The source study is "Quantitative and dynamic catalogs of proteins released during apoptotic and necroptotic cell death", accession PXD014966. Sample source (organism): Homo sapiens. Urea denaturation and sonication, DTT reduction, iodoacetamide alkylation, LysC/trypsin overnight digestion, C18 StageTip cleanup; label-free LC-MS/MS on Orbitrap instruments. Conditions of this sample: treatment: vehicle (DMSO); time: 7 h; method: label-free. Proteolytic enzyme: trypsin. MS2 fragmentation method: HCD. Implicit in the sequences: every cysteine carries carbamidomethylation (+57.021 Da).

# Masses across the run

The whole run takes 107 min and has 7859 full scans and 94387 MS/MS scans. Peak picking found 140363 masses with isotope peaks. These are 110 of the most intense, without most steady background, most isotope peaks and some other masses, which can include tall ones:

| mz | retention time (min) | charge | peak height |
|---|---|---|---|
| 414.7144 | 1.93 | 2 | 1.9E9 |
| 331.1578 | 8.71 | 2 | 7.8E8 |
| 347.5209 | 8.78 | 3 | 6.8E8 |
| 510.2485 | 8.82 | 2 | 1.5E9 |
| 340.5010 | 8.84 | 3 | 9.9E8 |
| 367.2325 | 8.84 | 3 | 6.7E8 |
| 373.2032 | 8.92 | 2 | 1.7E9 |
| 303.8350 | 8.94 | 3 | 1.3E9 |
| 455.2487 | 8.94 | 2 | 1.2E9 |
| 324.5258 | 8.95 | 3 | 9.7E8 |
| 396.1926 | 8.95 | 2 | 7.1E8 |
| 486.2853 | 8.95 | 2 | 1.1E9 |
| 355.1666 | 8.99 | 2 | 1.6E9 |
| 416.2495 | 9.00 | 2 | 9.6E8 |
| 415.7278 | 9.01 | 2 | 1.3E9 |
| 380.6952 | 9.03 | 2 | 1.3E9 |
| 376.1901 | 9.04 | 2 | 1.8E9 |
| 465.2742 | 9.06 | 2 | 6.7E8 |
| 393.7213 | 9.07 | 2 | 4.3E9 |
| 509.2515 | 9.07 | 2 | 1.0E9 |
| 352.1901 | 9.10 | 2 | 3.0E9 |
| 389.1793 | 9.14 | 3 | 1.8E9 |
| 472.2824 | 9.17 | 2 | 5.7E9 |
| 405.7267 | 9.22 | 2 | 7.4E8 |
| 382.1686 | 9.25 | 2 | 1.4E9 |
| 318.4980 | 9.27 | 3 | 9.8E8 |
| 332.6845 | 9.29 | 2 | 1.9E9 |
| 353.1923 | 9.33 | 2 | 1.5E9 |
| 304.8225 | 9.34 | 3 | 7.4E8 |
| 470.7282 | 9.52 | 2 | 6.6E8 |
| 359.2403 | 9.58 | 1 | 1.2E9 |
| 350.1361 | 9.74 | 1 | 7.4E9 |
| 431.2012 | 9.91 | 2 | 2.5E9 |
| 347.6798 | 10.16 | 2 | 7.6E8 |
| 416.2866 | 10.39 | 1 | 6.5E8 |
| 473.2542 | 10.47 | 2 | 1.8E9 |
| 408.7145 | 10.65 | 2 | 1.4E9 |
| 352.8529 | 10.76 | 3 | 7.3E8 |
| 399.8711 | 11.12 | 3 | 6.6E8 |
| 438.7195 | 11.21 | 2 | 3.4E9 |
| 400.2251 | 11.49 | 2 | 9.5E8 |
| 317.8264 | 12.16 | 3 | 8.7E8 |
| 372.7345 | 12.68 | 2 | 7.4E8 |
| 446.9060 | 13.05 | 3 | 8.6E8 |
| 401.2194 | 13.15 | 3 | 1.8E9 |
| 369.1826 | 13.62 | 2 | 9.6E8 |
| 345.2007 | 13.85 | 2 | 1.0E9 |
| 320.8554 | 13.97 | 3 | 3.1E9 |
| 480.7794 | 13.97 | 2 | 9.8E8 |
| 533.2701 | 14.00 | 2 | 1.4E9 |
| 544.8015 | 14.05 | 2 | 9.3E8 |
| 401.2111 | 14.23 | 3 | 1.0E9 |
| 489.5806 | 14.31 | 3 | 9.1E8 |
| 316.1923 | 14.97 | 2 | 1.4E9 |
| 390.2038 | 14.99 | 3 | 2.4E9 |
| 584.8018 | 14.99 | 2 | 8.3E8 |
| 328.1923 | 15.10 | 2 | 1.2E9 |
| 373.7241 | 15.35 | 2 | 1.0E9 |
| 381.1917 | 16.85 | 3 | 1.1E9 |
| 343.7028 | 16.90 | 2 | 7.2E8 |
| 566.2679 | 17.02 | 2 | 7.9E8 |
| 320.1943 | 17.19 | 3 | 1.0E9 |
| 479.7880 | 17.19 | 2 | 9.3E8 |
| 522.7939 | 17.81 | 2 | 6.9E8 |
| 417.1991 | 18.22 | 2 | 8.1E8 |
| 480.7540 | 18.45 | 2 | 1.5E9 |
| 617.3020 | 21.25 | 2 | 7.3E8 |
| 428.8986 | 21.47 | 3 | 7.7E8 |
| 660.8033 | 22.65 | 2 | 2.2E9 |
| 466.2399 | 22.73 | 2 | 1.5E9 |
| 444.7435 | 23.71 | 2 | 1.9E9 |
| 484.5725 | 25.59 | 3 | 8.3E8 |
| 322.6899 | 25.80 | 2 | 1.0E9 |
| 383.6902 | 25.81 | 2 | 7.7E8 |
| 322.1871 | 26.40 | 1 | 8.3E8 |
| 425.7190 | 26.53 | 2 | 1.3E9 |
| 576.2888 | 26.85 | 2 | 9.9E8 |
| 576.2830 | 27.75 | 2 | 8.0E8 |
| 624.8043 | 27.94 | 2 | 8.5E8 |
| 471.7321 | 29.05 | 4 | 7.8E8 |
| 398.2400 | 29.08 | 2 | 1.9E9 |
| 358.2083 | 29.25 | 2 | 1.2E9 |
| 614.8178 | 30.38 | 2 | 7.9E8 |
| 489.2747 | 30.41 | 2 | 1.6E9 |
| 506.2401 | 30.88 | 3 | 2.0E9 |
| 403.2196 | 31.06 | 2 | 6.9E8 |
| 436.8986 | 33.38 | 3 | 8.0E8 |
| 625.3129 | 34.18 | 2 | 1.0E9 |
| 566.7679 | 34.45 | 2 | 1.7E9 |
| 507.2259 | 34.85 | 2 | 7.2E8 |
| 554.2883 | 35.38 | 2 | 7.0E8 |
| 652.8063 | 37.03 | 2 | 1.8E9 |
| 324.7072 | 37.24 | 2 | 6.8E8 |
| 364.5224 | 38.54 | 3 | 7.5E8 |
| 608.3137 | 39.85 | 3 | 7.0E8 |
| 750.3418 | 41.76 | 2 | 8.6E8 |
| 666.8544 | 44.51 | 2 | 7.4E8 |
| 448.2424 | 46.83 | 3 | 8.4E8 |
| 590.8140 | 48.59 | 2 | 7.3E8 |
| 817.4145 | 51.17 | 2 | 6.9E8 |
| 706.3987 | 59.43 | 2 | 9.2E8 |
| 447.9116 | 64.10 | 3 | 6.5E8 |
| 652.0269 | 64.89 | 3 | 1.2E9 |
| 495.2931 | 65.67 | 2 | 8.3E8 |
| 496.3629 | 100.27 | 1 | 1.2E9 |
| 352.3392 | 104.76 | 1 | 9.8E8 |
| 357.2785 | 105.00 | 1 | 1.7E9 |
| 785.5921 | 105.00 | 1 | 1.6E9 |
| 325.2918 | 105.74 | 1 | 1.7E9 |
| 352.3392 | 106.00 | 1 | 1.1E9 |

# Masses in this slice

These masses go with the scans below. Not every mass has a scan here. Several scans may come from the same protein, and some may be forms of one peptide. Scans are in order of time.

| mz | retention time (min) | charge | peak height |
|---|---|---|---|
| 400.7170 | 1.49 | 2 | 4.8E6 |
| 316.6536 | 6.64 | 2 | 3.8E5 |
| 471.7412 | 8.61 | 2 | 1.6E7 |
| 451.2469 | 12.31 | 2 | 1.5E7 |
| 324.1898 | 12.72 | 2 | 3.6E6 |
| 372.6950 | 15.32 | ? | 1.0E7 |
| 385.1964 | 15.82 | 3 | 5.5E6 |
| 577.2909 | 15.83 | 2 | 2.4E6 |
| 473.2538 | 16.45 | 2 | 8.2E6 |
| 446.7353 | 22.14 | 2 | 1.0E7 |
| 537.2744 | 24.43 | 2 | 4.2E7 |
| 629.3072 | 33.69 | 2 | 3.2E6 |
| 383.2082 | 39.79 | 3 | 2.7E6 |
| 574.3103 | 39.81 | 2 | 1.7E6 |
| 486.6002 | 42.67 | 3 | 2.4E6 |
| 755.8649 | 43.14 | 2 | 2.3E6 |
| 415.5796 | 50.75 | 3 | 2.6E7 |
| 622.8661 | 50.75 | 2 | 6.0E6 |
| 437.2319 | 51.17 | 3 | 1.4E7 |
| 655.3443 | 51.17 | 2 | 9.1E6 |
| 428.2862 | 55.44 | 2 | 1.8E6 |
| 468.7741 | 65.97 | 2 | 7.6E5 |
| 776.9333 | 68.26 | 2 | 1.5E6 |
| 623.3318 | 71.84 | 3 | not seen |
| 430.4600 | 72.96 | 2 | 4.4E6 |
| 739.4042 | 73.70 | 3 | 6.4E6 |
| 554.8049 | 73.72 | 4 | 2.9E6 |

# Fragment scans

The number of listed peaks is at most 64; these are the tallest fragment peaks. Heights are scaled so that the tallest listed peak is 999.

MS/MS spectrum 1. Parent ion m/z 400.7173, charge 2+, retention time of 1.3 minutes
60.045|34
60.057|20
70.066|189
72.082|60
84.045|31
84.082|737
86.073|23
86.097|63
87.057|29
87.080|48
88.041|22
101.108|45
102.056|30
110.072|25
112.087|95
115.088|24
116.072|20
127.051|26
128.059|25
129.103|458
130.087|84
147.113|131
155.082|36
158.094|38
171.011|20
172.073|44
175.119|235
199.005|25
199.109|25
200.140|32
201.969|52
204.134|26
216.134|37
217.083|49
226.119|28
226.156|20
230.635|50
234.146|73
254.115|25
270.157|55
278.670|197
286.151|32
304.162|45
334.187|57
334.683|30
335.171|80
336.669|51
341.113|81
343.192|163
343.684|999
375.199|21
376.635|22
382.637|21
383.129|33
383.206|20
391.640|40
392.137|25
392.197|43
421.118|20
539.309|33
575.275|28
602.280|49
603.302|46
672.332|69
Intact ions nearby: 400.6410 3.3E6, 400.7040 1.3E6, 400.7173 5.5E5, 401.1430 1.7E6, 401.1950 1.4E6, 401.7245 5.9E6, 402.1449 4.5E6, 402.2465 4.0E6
Possible sequences: {"KPAEAER": "95%"}
Protein: Flotillin-1 (FLOT1, O75955)
Interpreted peaks: imm P 70.07 | imm E-H2O 84.05 | imm K-NH3 84.08 | a1 101.11 | imm E 102.06 | imm R-NH3 112.09 | y1-NH3 158.09 | y1 175.12 | b2 226.16 | y2-H2O 286.15 | y2 304.16 | y6++ 336.67 | y3 375.20 | y5 575.28 | y6 672.33

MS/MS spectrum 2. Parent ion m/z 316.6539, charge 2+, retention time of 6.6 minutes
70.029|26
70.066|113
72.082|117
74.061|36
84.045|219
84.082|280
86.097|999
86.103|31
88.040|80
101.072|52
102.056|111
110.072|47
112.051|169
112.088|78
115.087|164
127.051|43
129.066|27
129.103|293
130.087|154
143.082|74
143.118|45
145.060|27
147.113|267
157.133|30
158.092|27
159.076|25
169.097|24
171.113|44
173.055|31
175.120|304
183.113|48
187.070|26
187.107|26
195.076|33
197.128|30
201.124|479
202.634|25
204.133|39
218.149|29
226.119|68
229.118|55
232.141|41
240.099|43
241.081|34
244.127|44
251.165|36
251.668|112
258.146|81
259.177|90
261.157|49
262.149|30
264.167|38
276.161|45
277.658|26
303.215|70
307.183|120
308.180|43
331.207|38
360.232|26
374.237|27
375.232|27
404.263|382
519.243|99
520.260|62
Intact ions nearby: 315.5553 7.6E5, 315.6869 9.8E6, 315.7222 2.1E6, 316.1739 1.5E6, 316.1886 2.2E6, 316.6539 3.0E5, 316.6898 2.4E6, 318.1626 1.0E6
Possible sequences: unknown

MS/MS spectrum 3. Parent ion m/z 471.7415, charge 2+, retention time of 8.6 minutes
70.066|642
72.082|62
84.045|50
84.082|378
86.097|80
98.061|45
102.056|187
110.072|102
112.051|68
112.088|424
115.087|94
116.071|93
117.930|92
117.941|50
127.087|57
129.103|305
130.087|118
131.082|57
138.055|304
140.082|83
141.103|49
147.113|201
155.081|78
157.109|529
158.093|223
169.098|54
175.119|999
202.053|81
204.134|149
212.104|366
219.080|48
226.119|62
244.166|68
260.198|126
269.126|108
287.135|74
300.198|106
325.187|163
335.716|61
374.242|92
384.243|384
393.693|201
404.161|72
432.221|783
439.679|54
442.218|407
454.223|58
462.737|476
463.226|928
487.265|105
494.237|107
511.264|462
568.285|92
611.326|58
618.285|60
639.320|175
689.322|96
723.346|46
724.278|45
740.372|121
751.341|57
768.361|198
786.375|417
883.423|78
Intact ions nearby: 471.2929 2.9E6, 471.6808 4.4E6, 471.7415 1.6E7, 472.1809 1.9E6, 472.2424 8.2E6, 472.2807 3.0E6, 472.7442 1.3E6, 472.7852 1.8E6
Possible sequences: {"RPAADGAER": "99%"}
Protein: DNA polymerase alpha subunit B (POLA2, Q14181)
Interpreted peaks: imm P 70.07 | imm E-H2O 84.05 | imm E 102.06 | imm R-NH3 112.09 | int PA-CO 141.10 | y1-H2O 157.11 | y1-NH3 158.09 | int PA 169.10 | y1 175.12 | y2-NH3 287.14 | y8++ 393.69 | y4 432.22 | prec-H2O++ 462.74 | prec-NH3++ 463.23 | b5-NH3 494.24 | b5 511.26 | b6 568.29 | a7 611.33 | y6 618.29 | b7 639.32 | y7 689.32 | a8 740.37 | b8-NH3 751.34 | b8 768.36 | y8 786.38

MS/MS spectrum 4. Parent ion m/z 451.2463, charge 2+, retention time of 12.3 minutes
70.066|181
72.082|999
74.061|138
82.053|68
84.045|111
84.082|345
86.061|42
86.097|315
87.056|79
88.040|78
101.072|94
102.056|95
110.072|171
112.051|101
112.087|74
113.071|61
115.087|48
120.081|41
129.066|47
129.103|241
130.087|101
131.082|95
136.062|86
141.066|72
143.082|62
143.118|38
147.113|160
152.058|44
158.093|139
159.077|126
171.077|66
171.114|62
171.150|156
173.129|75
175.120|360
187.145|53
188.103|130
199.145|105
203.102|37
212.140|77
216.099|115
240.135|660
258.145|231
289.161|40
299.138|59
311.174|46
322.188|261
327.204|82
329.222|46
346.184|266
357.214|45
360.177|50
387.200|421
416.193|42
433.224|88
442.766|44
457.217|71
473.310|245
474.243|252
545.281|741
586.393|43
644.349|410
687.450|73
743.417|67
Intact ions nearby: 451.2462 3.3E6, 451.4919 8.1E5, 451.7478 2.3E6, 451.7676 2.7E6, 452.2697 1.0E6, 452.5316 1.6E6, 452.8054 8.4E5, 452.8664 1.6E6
Possible sequences: {"GTVVAQGGGR": "99%"}
Protein: Protein unc-45 homolog A (UNC45A, Q9H3U1)
Interpreted peaks: imm V 72.08 | imm T 74.06 | imm Q-NH3 84.05 | imm Q 101.07 | imm R-NH3 112.09 | a2 131.08 | b2-H2O 141.07 | int VA-CO 143.12 | y1-NH3 158.09 | b2 159.08 | int VA 171.11 | int VV-CO 171.15 | y1 175.12 | int VV 199.15 | b3-H2O 240.14 | b3 258.15 | y3 289.16 | a4 329.22 | y4 346.18 | b4 357.21 | y5-NH3 457.22 | y5 474.24 | y6 545.28 | y7 644.35 | y8 743.42

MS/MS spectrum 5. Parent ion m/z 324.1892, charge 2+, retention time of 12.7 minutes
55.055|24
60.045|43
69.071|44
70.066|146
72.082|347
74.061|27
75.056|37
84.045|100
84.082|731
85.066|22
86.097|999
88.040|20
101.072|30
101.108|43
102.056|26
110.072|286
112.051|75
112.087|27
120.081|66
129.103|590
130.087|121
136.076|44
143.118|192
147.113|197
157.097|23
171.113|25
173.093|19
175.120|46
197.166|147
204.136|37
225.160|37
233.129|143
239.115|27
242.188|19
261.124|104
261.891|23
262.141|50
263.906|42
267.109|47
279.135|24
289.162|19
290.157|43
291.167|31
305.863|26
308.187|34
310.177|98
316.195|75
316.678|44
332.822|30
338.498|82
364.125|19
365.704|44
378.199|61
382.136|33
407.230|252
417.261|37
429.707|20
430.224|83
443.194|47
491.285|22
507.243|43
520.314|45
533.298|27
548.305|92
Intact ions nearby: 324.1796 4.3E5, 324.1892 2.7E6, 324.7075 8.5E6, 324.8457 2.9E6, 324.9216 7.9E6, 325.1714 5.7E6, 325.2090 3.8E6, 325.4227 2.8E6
Possible sequences: {"VGISSGK": "99%"}
Protein: CCA tRNA nucleotidyltransferase 1, mitochondrial (TRNT1, Q96Q11)
Interpreted peaks: imm S 60.05 | imm V 72.08 | imm K-NH3 84.08 | imm L/I 86.10 | imm K 101.11 | a2 129.10 | y1-NH3 130.09 | y1 147.11 | b2 157.10 | y2 204.14 | a3 242.19 | y3 291.17 | y4 378.20 | y5 491.29 | y6 548.31

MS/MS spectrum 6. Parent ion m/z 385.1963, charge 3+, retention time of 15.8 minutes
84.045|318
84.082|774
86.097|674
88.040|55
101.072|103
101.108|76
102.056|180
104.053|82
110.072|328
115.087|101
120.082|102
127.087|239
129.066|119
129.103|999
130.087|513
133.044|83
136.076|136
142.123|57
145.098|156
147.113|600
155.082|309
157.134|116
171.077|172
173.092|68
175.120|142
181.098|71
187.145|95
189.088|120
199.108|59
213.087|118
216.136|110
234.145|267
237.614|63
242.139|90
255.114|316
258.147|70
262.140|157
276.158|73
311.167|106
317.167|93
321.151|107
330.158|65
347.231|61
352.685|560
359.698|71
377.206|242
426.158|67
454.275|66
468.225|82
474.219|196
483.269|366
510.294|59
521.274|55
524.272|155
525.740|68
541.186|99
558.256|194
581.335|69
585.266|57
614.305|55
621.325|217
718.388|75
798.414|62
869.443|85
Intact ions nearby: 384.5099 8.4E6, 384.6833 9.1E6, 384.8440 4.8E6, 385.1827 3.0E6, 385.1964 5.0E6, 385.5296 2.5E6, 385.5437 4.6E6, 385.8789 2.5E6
Possible sequences: {"LKPDPEPDDK": "99%"}
Protein: PSME3-interacting protein (PSME3IP1, Q9GZU8)
Interpreted peaks: imm E-H2O 84.05 | imm K-NH3 84.08 | imm L/I 86.10 | imm D 88.04 | imm K 101.11 | imm E 102.06 | y1-H2O 129.10 | y1-NH3 130.09 | y1 147.11 | y3++ 189.09 | y4++ 237.61 | y2 262.14 | b5++ 276.16 | b4 454.28 | y4 474.22
Probably mixed in: TDGCHAYLSK, 3+, precursor 384.51. Ions: y2 234.15 | y3 347.23 | y4 510.29 | y5 581.34 | y6 718.39

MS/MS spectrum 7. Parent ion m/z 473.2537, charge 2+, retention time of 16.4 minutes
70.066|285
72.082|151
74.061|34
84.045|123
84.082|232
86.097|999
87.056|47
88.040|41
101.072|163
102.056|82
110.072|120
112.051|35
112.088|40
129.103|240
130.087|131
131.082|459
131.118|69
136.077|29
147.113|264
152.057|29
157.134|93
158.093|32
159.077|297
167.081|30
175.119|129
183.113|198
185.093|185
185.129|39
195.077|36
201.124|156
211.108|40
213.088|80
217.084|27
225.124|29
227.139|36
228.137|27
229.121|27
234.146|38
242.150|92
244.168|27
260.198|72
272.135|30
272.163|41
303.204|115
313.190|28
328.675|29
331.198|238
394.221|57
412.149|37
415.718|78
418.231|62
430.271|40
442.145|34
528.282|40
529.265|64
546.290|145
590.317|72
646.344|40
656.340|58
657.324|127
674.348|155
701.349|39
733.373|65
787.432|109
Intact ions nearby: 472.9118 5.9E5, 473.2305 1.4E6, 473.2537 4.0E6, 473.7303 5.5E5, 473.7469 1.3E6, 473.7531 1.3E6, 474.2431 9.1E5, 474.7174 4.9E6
Possible sequences: {"SALQQDGVK": "99%"}
Protein: Rho-related GTP-binding protein RhoG (RHOG, P84095)
Interpreted peaks: imm V 72.08 | imm Q-NH3 84.05 | imm K-NH3 84.08 | imm L/I 86.10 | imm D 88.04 | imm Q 101.07 | y1-H2O 129.10 | y1-NH3 130.09 | a2 131.08 | y1 147.11 | int AL-CO 157.13 | b2 159.08 | int AL 185.13 | int LQ 242.15 | a3 244.17 | b3 272.16 | y3 303.20 | int ALQ 313.19 | y6-H2O++ 328.68 | y7++ 394.22 | y4 418.23 | b5 528.28 | y5-NH3 529.27 | y5 546.29 | y6-H2O 656.34 | y6-NH3 657.32 | y6 674.35 | y7 787.43

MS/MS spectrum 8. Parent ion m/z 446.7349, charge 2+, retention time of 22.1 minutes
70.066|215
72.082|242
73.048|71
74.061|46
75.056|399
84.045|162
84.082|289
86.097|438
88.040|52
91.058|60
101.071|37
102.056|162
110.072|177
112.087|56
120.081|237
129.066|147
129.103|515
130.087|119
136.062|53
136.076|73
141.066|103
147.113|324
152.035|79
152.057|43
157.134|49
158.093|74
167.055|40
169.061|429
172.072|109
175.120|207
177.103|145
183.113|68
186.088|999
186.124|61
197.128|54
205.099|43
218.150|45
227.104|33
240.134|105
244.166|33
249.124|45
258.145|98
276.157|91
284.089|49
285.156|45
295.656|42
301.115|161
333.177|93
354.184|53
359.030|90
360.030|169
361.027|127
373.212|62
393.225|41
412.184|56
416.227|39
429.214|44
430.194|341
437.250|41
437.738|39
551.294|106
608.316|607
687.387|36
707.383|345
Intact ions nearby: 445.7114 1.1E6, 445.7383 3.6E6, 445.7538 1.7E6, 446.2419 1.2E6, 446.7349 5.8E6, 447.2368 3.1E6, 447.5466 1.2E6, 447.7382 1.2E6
Possible sequences: {"GQVGGTFAR": "99%"}
Protein: DNA polymerase alpha subunit B (POLA2, Q14181)
Interpreted peaks: imm V 72.08 | imm T 74.06 | imm Q-NH3 84.05 | imm Q 101.07 | imm R-NH3 112.09 | imm F 120.08 | a2 158.09 | b2-NH3 169.06 | y1 175.12 | b2 186.09 | b3 285.16 | y6-H2O++ 295.66 | y3 393.23 | y5 551.29 | y6 608.32 | y7 707.38

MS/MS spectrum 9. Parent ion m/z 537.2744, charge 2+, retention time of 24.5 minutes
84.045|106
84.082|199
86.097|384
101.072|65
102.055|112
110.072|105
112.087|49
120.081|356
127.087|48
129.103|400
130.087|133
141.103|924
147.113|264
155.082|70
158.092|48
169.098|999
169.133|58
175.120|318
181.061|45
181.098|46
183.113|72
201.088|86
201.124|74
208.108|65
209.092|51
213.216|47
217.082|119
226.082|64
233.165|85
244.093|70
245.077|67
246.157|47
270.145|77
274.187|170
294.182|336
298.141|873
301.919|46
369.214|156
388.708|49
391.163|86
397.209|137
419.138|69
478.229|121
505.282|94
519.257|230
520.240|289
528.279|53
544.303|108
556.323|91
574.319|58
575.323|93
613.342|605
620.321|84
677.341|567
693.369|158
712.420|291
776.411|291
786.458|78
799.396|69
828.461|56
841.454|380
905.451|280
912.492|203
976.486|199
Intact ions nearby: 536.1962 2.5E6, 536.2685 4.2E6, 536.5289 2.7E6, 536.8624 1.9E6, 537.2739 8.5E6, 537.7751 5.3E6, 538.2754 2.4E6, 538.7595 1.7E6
Possible sequences: {"PAEVGGM(+15.99)QLR": "99%"}
Protein: Deoxyuridine 5'-triphosphate nucleotidohydrolase, mitochondrial (DUT, P33316)
Interpreted peaks: imm E-H2O 84.05 | imm L/I 86.10 | imm Q 101.07 | imm E 102.06 | imm R-NH3 112.09 | a2 141.10 | y1-NH3 158.09 | b2 169.10 | y1 175.12 | int AE 201.09 | a3 270.15 | b3 298.14 | a4 369.21 | y7++ 388.71 | b4 397.21 | y5-CH4SO 556.32 | y6-CH4SO 613.34 | y5 620.32 | y6 677.34 | y7 776.41 | y8-CH4SO 841.45 | y8 905.45 | y9-CH4SO 912.49 | y9 976.49

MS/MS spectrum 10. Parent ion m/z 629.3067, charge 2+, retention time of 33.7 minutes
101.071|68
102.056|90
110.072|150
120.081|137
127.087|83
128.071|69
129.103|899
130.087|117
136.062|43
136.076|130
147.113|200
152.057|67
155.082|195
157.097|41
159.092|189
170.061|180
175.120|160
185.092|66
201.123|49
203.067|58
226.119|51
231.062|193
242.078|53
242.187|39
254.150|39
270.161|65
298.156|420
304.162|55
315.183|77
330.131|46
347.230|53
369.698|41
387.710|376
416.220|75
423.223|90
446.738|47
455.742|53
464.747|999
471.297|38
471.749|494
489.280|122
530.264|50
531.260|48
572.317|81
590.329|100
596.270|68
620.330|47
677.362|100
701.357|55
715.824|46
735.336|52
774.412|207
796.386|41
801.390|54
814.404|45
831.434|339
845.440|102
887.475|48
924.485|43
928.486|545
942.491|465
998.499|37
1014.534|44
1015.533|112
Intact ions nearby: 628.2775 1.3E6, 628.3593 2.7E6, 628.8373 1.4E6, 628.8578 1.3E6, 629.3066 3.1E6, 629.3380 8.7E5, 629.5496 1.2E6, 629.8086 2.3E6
Possible sequences: {"DDVPGPSTGGSLR": "99%"}
Protein: Ubiquitin carboxyl-terminal hydrolase 11 (USP11, P51784)
Interpreted peaks: y1 175.12 | a2 203.07 | b2 231.06 | int VPG 254.15 | b3 330.13 | y8++ 387.71 | y9++ 416.22 | y10-H2O++ 455.74 | y10++ 464.75 | y5 489.28 | y6-H2O 572.32 | y6 590.33 | y7 677.36 | y8 774.41 | y9-NH3 814.40 | y9 831.43 | y10 928.49
Probably mixed in: WKPPQGTDSIK, 2+, precursor 628.84. Ions: y1 147.11 | b2 315.18 | y3 347.23 | y6 620.33 | y8 845.44 | y9 942.49

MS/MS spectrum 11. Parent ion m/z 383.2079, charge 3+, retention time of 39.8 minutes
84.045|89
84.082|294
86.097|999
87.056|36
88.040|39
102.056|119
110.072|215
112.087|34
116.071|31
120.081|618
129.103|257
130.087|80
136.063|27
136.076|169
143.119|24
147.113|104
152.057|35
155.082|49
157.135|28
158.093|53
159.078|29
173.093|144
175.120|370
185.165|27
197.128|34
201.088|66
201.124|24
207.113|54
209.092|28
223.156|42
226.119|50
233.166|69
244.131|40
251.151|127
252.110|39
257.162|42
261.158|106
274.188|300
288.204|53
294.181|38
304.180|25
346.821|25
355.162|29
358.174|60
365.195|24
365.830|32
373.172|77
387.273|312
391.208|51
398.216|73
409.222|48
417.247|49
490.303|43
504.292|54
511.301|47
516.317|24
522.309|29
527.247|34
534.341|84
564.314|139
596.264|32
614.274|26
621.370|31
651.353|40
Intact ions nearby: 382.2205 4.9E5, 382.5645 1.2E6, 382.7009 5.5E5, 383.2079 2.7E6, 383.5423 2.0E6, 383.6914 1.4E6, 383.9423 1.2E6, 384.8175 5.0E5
Possible sequences: {"DKEPGSFIVR": "99%"}
Protein: Tensin-3 (TNS3, Q68CZ2)
Interpreted peaks: imm E-H2O 84.05 | imm K-NH3 84.08 | imm L/I 86.10 | a1 88.04 | imm E 102.06 | imm R-NH3 112.09 | imm F 120.08 | int PG 155.08 | y1-NH3 158.09 | y1 175.12 | b2-H2O 226.12 | b2 244.13 | y2-NH3 257.16 | y2 274.19 | b3-H2O 355.16 | b3 373.17 | y3 387.27 | b5 527.25 | y4 534.34 | b6-H2O 596.26 | b6 614.27 | y5 621.37

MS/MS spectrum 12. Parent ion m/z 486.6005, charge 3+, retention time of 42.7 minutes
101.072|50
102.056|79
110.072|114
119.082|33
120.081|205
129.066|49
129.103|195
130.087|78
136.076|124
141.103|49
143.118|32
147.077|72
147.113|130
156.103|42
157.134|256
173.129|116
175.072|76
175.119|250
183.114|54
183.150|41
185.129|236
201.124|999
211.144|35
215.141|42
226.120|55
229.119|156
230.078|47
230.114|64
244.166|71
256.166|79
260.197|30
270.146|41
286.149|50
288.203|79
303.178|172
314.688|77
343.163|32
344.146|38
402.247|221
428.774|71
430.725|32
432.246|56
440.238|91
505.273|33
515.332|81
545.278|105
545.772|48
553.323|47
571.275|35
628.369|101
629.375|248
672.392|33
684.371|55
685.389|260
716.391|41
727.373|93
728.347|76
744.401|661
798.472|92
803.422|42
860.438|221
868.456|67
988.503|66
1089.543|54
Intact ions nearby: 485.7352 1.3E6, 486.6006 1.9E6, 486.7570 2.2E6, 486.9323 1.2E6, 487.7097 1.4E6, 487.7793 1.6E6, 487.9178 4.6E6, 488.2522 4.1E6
Possible sequences: {"LAALTQGSYLHQR": "99%"}
Protein: Telomere length regulation protein TEL2 homolog (TELO2, Q9Y4R8)
Interpreted peaks: imm Q 101.07 | imm H 110.07 | imm Y 136.08 | a2 157.13 | y1 175.12 | b2 185.13 | b3 256.17 | y2-NH3 286.15 | y2 303.18 | y7++ 430.73 | y3 440.24 | y9++ 545.28 | y4 553.32 | y5 716.39 | y6 803.42 | y7 860.44 | y8 988.50 | y9 1089.54

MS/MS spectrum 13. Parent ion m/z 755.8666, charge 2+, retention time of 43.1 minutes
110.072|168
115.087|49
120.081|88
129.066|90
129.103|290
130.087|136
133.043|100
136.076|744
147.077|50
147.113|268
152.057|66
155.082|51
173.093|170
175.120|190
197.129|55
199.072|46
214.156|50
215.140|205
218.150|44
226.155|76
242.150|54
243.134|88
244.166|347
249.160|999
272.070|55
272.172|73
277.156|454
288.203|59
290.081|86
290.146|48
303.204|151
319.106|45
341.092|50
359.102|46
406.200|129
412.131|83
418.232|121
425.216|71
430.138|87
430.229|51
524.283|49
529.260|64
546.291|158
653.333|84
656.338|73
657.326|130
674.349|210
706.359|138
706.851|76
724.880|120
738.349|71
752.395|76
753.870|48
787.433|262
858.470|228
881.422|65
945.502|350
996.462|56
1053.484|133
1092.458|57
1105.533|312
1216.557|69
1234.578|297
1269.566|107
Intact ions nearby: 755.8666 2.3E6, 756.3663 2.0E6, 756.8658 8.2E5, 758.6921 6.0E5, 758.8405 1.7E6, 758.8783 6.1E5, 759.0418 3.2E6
Against scan 7, this peptide measures about 565.23 Da heavier. Recurring here: that scan's y1, y3, y4, y5, y6 and y7.
Possible sequences: {"YLECSALQQDGVK": "99%"}
Protein: Rho-related GTP-binding protein RhoG (RHOG, P84095)
Interpreted peaks: y1-H2O 129.10 | y1-NH3 130.09 | imm C(cam) 133.04 | imm Y 136.08 | y1 147.11 | int LQ-CO 214.16 | int LE-CO 215.14 | int LQ 242.15 | int LE 243.13 | a2 249.16 | int EC-H2O 272.07 | b2 277.16 | int EC 290.08 | y3 303.20 | int CSA 319.11 | b3 406.20 | y4 418.23 | y5-NH3 529.26 | y5 546.29 | y6-H2O 656.34 | y6-NH3 657.33 | y6 674.35 | y7 787.43 | y8 858.47 | y9 945.50 | y10 1105.53 | y11-H2O 1216.56 | y11 1234.58

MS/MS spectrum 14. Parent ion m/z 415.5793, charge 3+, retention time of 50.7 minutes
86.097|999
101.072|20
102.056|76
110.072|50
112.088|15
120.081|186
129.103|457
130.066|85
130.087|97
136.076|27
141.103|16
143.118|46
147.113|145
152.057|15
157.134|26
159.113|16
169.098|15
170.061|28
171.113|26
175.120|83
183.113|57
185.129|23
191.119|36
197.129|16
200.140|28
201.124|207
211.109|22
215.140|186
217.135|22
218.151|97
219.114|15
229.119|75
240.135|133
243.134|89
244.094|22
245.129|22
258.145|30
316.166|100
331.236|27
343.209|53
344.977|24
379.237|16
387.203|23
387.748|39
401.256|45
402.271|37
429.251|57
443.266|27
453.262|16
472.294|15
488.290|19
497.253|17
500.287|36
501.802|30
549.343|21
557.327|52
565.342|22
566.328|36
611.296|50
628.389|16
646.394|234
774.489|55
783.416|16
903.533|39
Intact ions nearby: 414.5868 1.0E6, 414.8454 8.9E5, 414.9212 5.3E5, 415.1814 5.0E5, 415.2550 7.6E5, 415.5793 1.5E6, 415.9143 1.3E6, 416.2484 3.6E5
Possible sequences: {"IEVEKPFAIAK": "99%"}
Protein: Peptidyl-prolyl cis-trans isomerase B (PPIB, P23284)
Interpreted peaks: imm L/I 86.10 | imm E 102.06 | imm F 120.08 | y1-H2O 129.10 | y1-NH3 130.09 | y1 147.11 | int AI-CO 157.13 | int AI 185.13 | int FA-CO 191.12 | y2-H2O 200.14 | y2-NH3 201.12 | int EV-H2O 211.11 | a2 215.14 | int PF-CO 217.14 | y2 218.15 | int FA 219.11 | int EV 229.12 | int EK-H2O 240.14 | b2 243.13 | int PF 245.13 | int EK 258.15 | int PFA 316.17 | y3 331.24 | y7-NH3++ 379.24 | y7++ 387.75 | y4 402.27 | int PFAI 429.25 | y8-H2O++ 443.27 | int PFAIA 500.29 | y9++ 501.80 | y5 549.34 | y10-H2O++ 557.33 | y10++ 566.33 | y6 646.39 | y7 774.49 | y8 903.53

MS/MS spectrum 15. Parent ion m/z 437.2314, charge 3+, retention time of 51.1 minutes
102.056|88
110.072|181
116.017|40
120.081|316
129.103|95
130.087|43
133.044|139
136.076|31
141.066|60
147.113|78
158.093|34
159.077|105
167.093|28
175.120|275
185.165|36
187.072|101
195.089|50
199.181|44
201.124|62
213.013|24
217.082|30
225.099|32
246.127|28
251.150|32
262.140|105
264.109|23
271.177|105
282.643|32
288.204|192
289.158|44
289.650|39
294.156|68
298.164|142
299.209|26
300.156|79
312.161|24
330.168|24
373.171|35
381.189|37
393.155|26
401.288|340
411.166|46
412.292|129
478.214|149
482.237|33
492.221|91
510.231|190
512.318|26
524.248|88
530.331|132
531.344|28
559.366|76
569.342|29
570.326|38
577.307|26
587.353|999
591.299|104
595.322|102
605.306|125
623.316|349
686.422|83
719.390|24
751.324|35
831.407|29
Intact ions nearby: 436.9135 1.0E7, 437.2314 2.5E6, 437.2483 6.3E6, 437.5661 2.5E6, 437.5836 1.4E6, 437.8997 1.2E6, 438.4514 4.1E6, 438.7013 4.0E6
Possible sequences: {"KAVLFCLSEDK": "99%"}
Protein: Cofilin-1 (CFL1, P23528)
Interpreted peaks: imm E 102.06 | imm F 120.08 | y1-H2O 129.10 | y1-NH3 130.09 | imm C(cam) 133.04 | y1 147.11 | y2 262.14 | b5-H2O++ 271.18 | b3 299.21 | y3-H2O 373.17 | b4 412.29 | y4 478.21 | b5 559.37 | y5 591.30 | b6 719.39 | y6 751.32

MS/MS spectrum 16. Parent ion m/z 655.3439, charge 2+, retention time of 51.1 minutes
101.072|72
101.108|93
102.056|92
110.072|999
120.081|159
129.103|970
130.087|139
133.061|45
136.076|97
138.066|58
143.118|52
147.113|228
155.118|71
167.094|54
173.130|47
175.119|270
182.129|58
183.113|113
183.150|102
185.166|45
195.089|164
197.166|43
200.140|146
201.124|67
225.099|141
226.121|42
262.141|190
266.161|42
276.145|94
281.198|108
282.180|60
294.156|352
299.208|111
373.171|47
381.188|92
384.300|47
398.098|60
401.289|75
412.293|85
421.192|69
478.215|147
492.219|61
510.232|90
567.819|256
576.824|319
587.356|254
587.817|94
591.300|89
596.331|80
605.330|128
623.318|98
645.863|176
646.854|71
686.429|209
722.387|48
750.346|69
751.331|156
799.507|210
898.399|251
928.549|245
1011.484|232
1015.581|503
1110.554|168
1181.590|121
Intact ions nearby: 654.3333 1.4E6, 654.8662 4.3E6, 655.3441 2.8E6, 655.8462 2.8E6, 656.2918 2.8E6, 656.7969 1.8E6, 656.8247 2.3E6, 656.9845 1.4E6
The same neutral mass as scan 15, at another charge and at about the same time. The peaks in common include scan 15's b3, b4, y1, y2, y4, y5 and y6.
Possible sequences: {"KAVLFCLSEDK": "99%"}
Protein: Cofilin-1 (CFL1, P23528)
Interpreted peaks: a1 101.11 | imm E 102.06 | imm F 120.08 | y1-H2O 129.10 | y1-NH3 130.09 | y1 147.11 | b2-H2O 182.13 | b2-NH3 183.11 | b2 200.14 | y2 262.14 | b3-H2O 281.20 | b3-NH3 282.18 | b3 299.21 | y3-H2O 373.17 | a4 384.30 | b4 412.29 | int LFC 421.19 | y4 478.22 | y5 591.30 | y6 751.33 | y7 898.40 | y8 1011.48 | y9 1110.55 | y10 1181.59

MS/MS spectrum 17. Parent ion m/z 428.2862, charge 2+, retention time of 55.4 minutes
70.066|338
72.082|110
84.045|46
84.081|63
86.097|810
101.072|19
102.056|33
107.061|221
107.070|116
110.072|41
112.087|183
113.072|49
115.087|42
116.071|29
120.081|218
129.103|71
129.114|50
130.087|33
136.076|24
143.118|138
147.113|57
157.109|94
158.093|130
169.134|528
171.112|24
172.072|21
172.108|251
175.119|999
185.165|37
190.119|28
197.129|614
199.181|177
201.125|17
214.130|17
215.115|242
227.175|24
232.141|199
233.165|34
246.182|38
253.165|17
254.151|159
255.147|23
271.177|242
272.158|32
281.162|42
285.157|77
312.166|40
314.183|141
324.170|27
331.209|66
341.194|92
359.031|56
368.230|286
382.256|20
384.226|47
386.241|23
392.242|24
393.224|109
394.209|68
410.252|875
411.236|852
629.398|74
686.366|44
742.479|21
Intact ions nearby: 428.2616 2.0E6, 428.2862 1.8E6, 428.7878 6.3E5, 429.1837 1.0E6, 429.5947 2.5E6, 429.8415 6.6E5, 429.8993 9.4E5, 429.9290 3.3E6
Possible sequences: {"LLRRAAR": "40%"}
Interpreted peaks: imm L/I 86.10 | imm R-NH3 112.09 | imm R 129.11 | y1-H2O 157.11 | y1-NH3 158.09 | y1 175.12 | a2 199.18 | b2 227.18 | y5 629.40 | y6 742.48

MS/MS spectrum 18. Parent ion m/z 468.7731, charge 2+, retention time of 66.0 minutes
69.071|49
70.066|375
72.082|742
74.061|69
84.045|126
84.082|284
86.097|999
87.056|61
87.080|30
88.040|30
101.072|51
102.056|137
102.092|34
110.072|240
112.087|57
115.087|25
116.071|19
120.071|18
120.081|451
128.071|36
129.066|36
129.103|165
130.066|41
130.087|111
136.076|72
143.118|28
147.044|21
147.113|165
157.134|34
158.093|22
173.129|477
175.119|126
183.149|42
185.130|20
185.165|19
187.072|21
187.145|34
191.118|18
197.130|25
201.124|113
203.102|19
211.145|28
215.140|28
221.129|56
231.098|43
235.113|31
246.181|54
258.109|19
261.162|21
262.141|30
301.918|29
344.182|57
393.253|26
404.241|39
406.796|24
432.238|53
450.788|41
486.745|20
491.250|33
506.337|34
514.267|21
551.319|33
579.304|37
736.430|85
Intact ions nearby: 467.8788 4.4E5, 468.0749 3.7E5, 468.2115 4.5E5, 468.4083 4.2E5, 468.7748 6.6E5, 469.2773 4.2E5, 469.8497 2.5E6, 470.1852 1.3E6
Possible sequences: {"SLTELFVK": "98%"}
Protein: CCA tRNA nucleotidyltransferase 1, mitochondrial (TRNT1, Q96Q11)
Interpreted peaks: imm V 72.08 | imm T 74.06 | imm E-H2O 84.05 | imm K-NH3 84.08 | imm L/I 86.10 | imm E 102.06 | imm F 120.08 | y1-H2O 129.10 | y1-NH3 130.09 | y1 147.11 | a2 173.13 | int LT-CO 187.15 | int LT-H2O 197.13 | b2 201.12 | int TE-CO 203.10 | int LT 215.14 | int TE 231.10 | y2 246.18 | int LF 261.16 | int LTE 344.18 | y3 393.25 | int TELF 491.25 | y4 506.34 | y6 736.43

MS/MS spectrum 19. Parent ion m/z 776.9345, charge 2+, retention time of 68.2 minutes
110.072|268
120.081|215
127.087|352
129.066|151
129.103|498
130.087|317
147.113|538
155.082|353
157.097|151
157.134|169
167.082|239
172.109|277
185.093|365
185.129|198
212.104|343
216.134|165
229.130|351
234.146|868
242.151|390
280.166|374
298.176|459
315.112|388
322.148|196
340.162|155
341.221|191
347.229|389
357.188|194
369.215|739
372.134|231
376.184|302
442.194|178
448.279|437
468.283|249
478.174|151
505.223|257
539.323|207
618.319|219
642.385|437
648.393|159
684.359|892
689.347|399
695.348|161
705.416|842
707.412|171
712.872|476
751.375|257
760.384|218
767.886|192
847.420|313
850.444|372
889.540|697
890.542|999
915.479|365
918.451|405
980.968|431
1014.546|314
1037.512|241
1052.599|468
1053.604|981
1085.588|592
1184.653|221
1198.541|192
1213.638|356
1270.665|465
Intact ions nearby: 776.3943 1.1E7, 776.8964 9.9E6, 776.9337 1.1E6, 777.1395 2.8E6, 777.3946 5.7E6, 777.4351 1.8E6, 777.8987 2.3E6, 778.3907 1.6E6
Possible sequences: {"PSLAVAVDSAPEVAVK": "99%"}
Protein: Pre-mRNA-processing factor 17 (CDC40, O60508)
Interpreted peaks: y1-H2O 129.10 | y1-NH3 130.09 | y1 147.11 | a2 157.10 | b2-H2O 167.08 | b2 185.09 | int AVA 242.15 | b3-H2O 280.17 | b3 298.18 | a4 341.22 | b4 369.22 | b5 468.28 | b6 539.32 | y6 642.39 | y9 915.48 | y10 1014.55 | y11 1085.59 | y12 1184.65

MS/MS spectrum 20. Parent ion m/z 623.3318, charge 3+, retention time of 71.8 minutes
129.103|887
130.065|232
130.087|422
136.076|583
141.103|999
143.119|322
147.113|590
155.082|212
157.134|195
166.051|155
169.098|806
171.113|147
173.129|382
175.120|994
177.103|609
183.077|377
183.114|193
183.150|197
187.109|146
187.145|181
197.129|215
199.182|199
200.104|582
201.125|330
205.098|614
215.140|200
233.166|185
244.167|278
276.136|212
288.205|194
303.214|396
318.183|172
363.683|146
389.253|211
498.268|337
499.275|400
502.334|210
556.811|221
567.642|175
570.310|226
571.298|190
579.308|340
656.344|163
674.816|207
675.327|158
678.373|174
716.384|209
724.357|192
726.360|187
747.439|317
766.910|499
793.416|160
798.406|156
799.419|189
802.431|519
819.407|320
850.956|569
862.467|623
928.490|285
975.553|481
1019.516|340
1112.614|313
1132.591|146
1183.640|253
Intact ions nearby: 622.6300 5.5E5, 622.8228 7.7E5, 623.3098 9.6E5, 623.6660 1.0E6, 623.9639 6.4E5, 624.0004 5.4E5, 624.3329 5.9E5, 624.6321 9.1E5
Possible sequences: no reliable match

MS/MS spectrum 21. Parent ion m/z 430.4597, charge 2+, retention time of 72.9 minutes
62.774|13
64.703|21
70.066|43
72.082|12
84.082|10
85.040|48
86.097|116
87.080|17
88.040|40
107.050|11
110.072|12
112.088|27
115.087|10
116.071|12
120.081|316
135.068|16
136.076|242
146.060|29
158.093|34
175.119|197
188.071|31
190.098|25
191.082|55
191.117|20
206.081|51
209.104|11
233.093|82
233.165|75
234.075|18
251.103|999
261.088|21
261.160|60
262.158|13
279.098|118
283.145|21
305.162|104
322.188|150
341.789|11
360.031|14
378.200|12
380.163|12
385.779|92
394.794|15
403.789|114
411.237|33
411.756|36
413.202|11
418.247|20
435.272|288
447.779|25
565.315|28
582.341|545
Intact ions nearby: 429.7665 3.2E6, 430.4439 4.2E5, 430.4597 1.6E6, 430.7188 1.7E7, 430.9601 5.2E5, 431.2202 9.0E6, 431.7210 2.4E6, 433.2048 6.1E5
Possible sequences: no peptide assigned

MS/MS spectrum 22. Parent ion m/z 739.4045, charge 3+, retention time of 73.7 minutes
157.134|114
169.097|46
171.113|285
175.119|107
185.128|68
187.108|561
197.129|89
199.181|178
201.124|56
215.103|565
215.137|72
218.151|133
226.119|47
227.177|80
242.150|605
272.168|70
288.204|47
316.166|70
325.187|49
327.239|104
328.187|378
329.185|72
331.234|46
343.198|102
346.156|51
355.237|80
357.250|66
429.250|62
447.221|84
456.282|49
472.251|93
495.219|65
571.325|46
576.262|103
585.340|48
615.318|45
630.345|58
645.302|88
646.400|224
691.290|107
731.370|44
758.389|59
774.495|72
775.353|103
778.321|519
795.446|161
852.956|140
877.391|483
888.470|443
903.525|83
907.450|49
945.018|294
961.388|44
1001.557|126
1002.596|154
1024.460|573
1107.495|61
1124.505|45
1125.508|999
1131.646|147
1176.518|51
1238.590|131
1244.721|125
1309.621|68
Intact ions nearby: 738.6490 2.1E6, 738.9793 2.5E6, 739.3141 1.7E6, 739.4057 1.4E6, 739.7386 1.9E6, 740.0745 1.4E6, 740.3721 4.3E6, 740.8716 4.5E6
Against scan 14, this peptide measures about 971.48 Da heavier. The peaks in common include that scan's y2, y3, y6, y7 and y8.
Possible sequences: {"DVIIADCGKIEVEKPFAIAK": "99%"}
Protein: Peptidyl-prolyl cis-trans isomerase B (PPIB, P23284)
Interpreted peaks: a2 187.11 | y2-NH3 201.12 | b2 215.10 | y2 218.15 | int PFA 316.17 | b3 328.19 | y3 331.23 | int CGK 346.16 | int PFAI 429.25 | y17+++ 630.35 | y6 646.40 | y7 774.50 | y14++ 795.45 | y15++ 852.96 | y16++ 888.47 | y8 903.53 | y17++ 945.02 | y18++ 1001.56 | y9 1002.60 | y10 1131.65 | y11 1244.72
Probably mixed in: GLAITFVSDENDAK, 2+, precursor 740.37. Ions: b2 171.11 | b3 242.15 | b4 355.24 | y4 447.22 | b5 456.28 | y5 576.26 | y6 691.29 | y7 778.32 | y8 877.39 | y9 1024.46 | y10 1125.51 | y11 1238.59

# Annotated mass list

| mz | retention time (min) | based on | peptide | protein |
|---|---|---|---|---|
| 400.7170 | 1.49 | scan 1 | KPAEAER | FLOT1 |
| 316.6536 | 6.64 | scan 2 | unassigned | - |
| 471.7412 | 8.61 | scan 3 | RPAADGAER | POLA2 |
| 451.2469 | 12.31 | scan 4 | GTVVAQGGGR | UNC45A |
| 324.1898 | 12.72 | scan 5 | VGISSGK | TRNT1 |
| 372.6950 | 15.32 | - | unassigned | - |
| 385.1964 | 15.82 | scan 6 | LKPDPEPDDK | PSME3IP1 |
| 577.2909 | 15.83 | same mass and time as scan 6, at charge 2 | LKPDPEPDDK | PSME3IP1 |
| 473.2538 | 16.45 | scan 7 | SALQQDGVK | RHOG |
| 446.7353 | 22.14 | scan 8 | GQVGGTFAR | POLA2 |
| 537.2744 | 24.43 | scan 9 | PAEVGGM(+15.99)QLR | DUT |
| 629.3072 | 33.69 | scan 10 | DDVPGPSTGGSLR | USP11 |
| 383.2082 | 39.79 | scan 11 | DKEPGSFIVR | TNS3 |
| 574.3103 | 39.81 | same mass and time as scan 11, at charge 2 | DKEPGSFIVR | TNS3 |
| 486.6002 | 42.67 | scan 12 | LAALTQGSYLHQR | TELO2 |
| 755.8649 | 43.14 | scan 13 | YLECSALQQDGVK | RHOG |
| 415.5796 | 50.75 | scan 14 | IEVEKPFAIAK | PPIB |
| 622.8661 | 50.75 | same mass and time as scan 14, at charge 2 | IEVEKPFAIAK | PPIB |
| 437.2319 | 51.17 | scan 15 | KAVLFCLSEDK | CFL1 |
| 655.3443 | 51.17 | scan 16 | KAVLFCLSEDK | CFL1 |
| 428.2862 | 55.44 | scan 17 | LLRRAAR (only a guess) | - |
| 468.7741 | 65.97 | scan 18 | SLTELFVK | TRNT1 |
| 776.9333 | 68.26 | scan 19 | PSLAVAVDSAPEVAVK | CDC40 |
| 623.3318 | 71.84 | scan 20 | unassigned | - |
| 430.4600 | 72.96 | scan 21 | unassigned | - |
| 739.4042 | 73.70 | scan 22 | DVIIADCGKIEVEKPFAIAK | PPIB |
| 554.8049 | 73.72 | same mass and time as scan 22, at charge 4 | DVIIADCGKIEVEKPFAIAK | PPIB |

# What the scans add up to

- Scans 3 and 8: 2 peptides of DNA polymerase alpha subunit B (POLA2, Q14181). These scans cover residues 565-573 and 578-586 of its 598 residues.
- Scans 5 and 18: 2 peptides of CCA tRNA nucleotidyltransferase 1, mitochondrial (TRNT1, Q96Q11). These scans cover residues 47-54 and 396-402 of its 434 residues.
- Scans 7 and 13: 2 peptides of Rho-related GTP-binding protein RhoG (RHOG, P84095). These scans cover residues 154-166 of its 191 residues.
- Scans 14 and 22: 2 peptides of Peptidyl-prolyl cis-trans isomerase B (PPIB, P23284). These scans cover residues 196-215 of its 216 residues.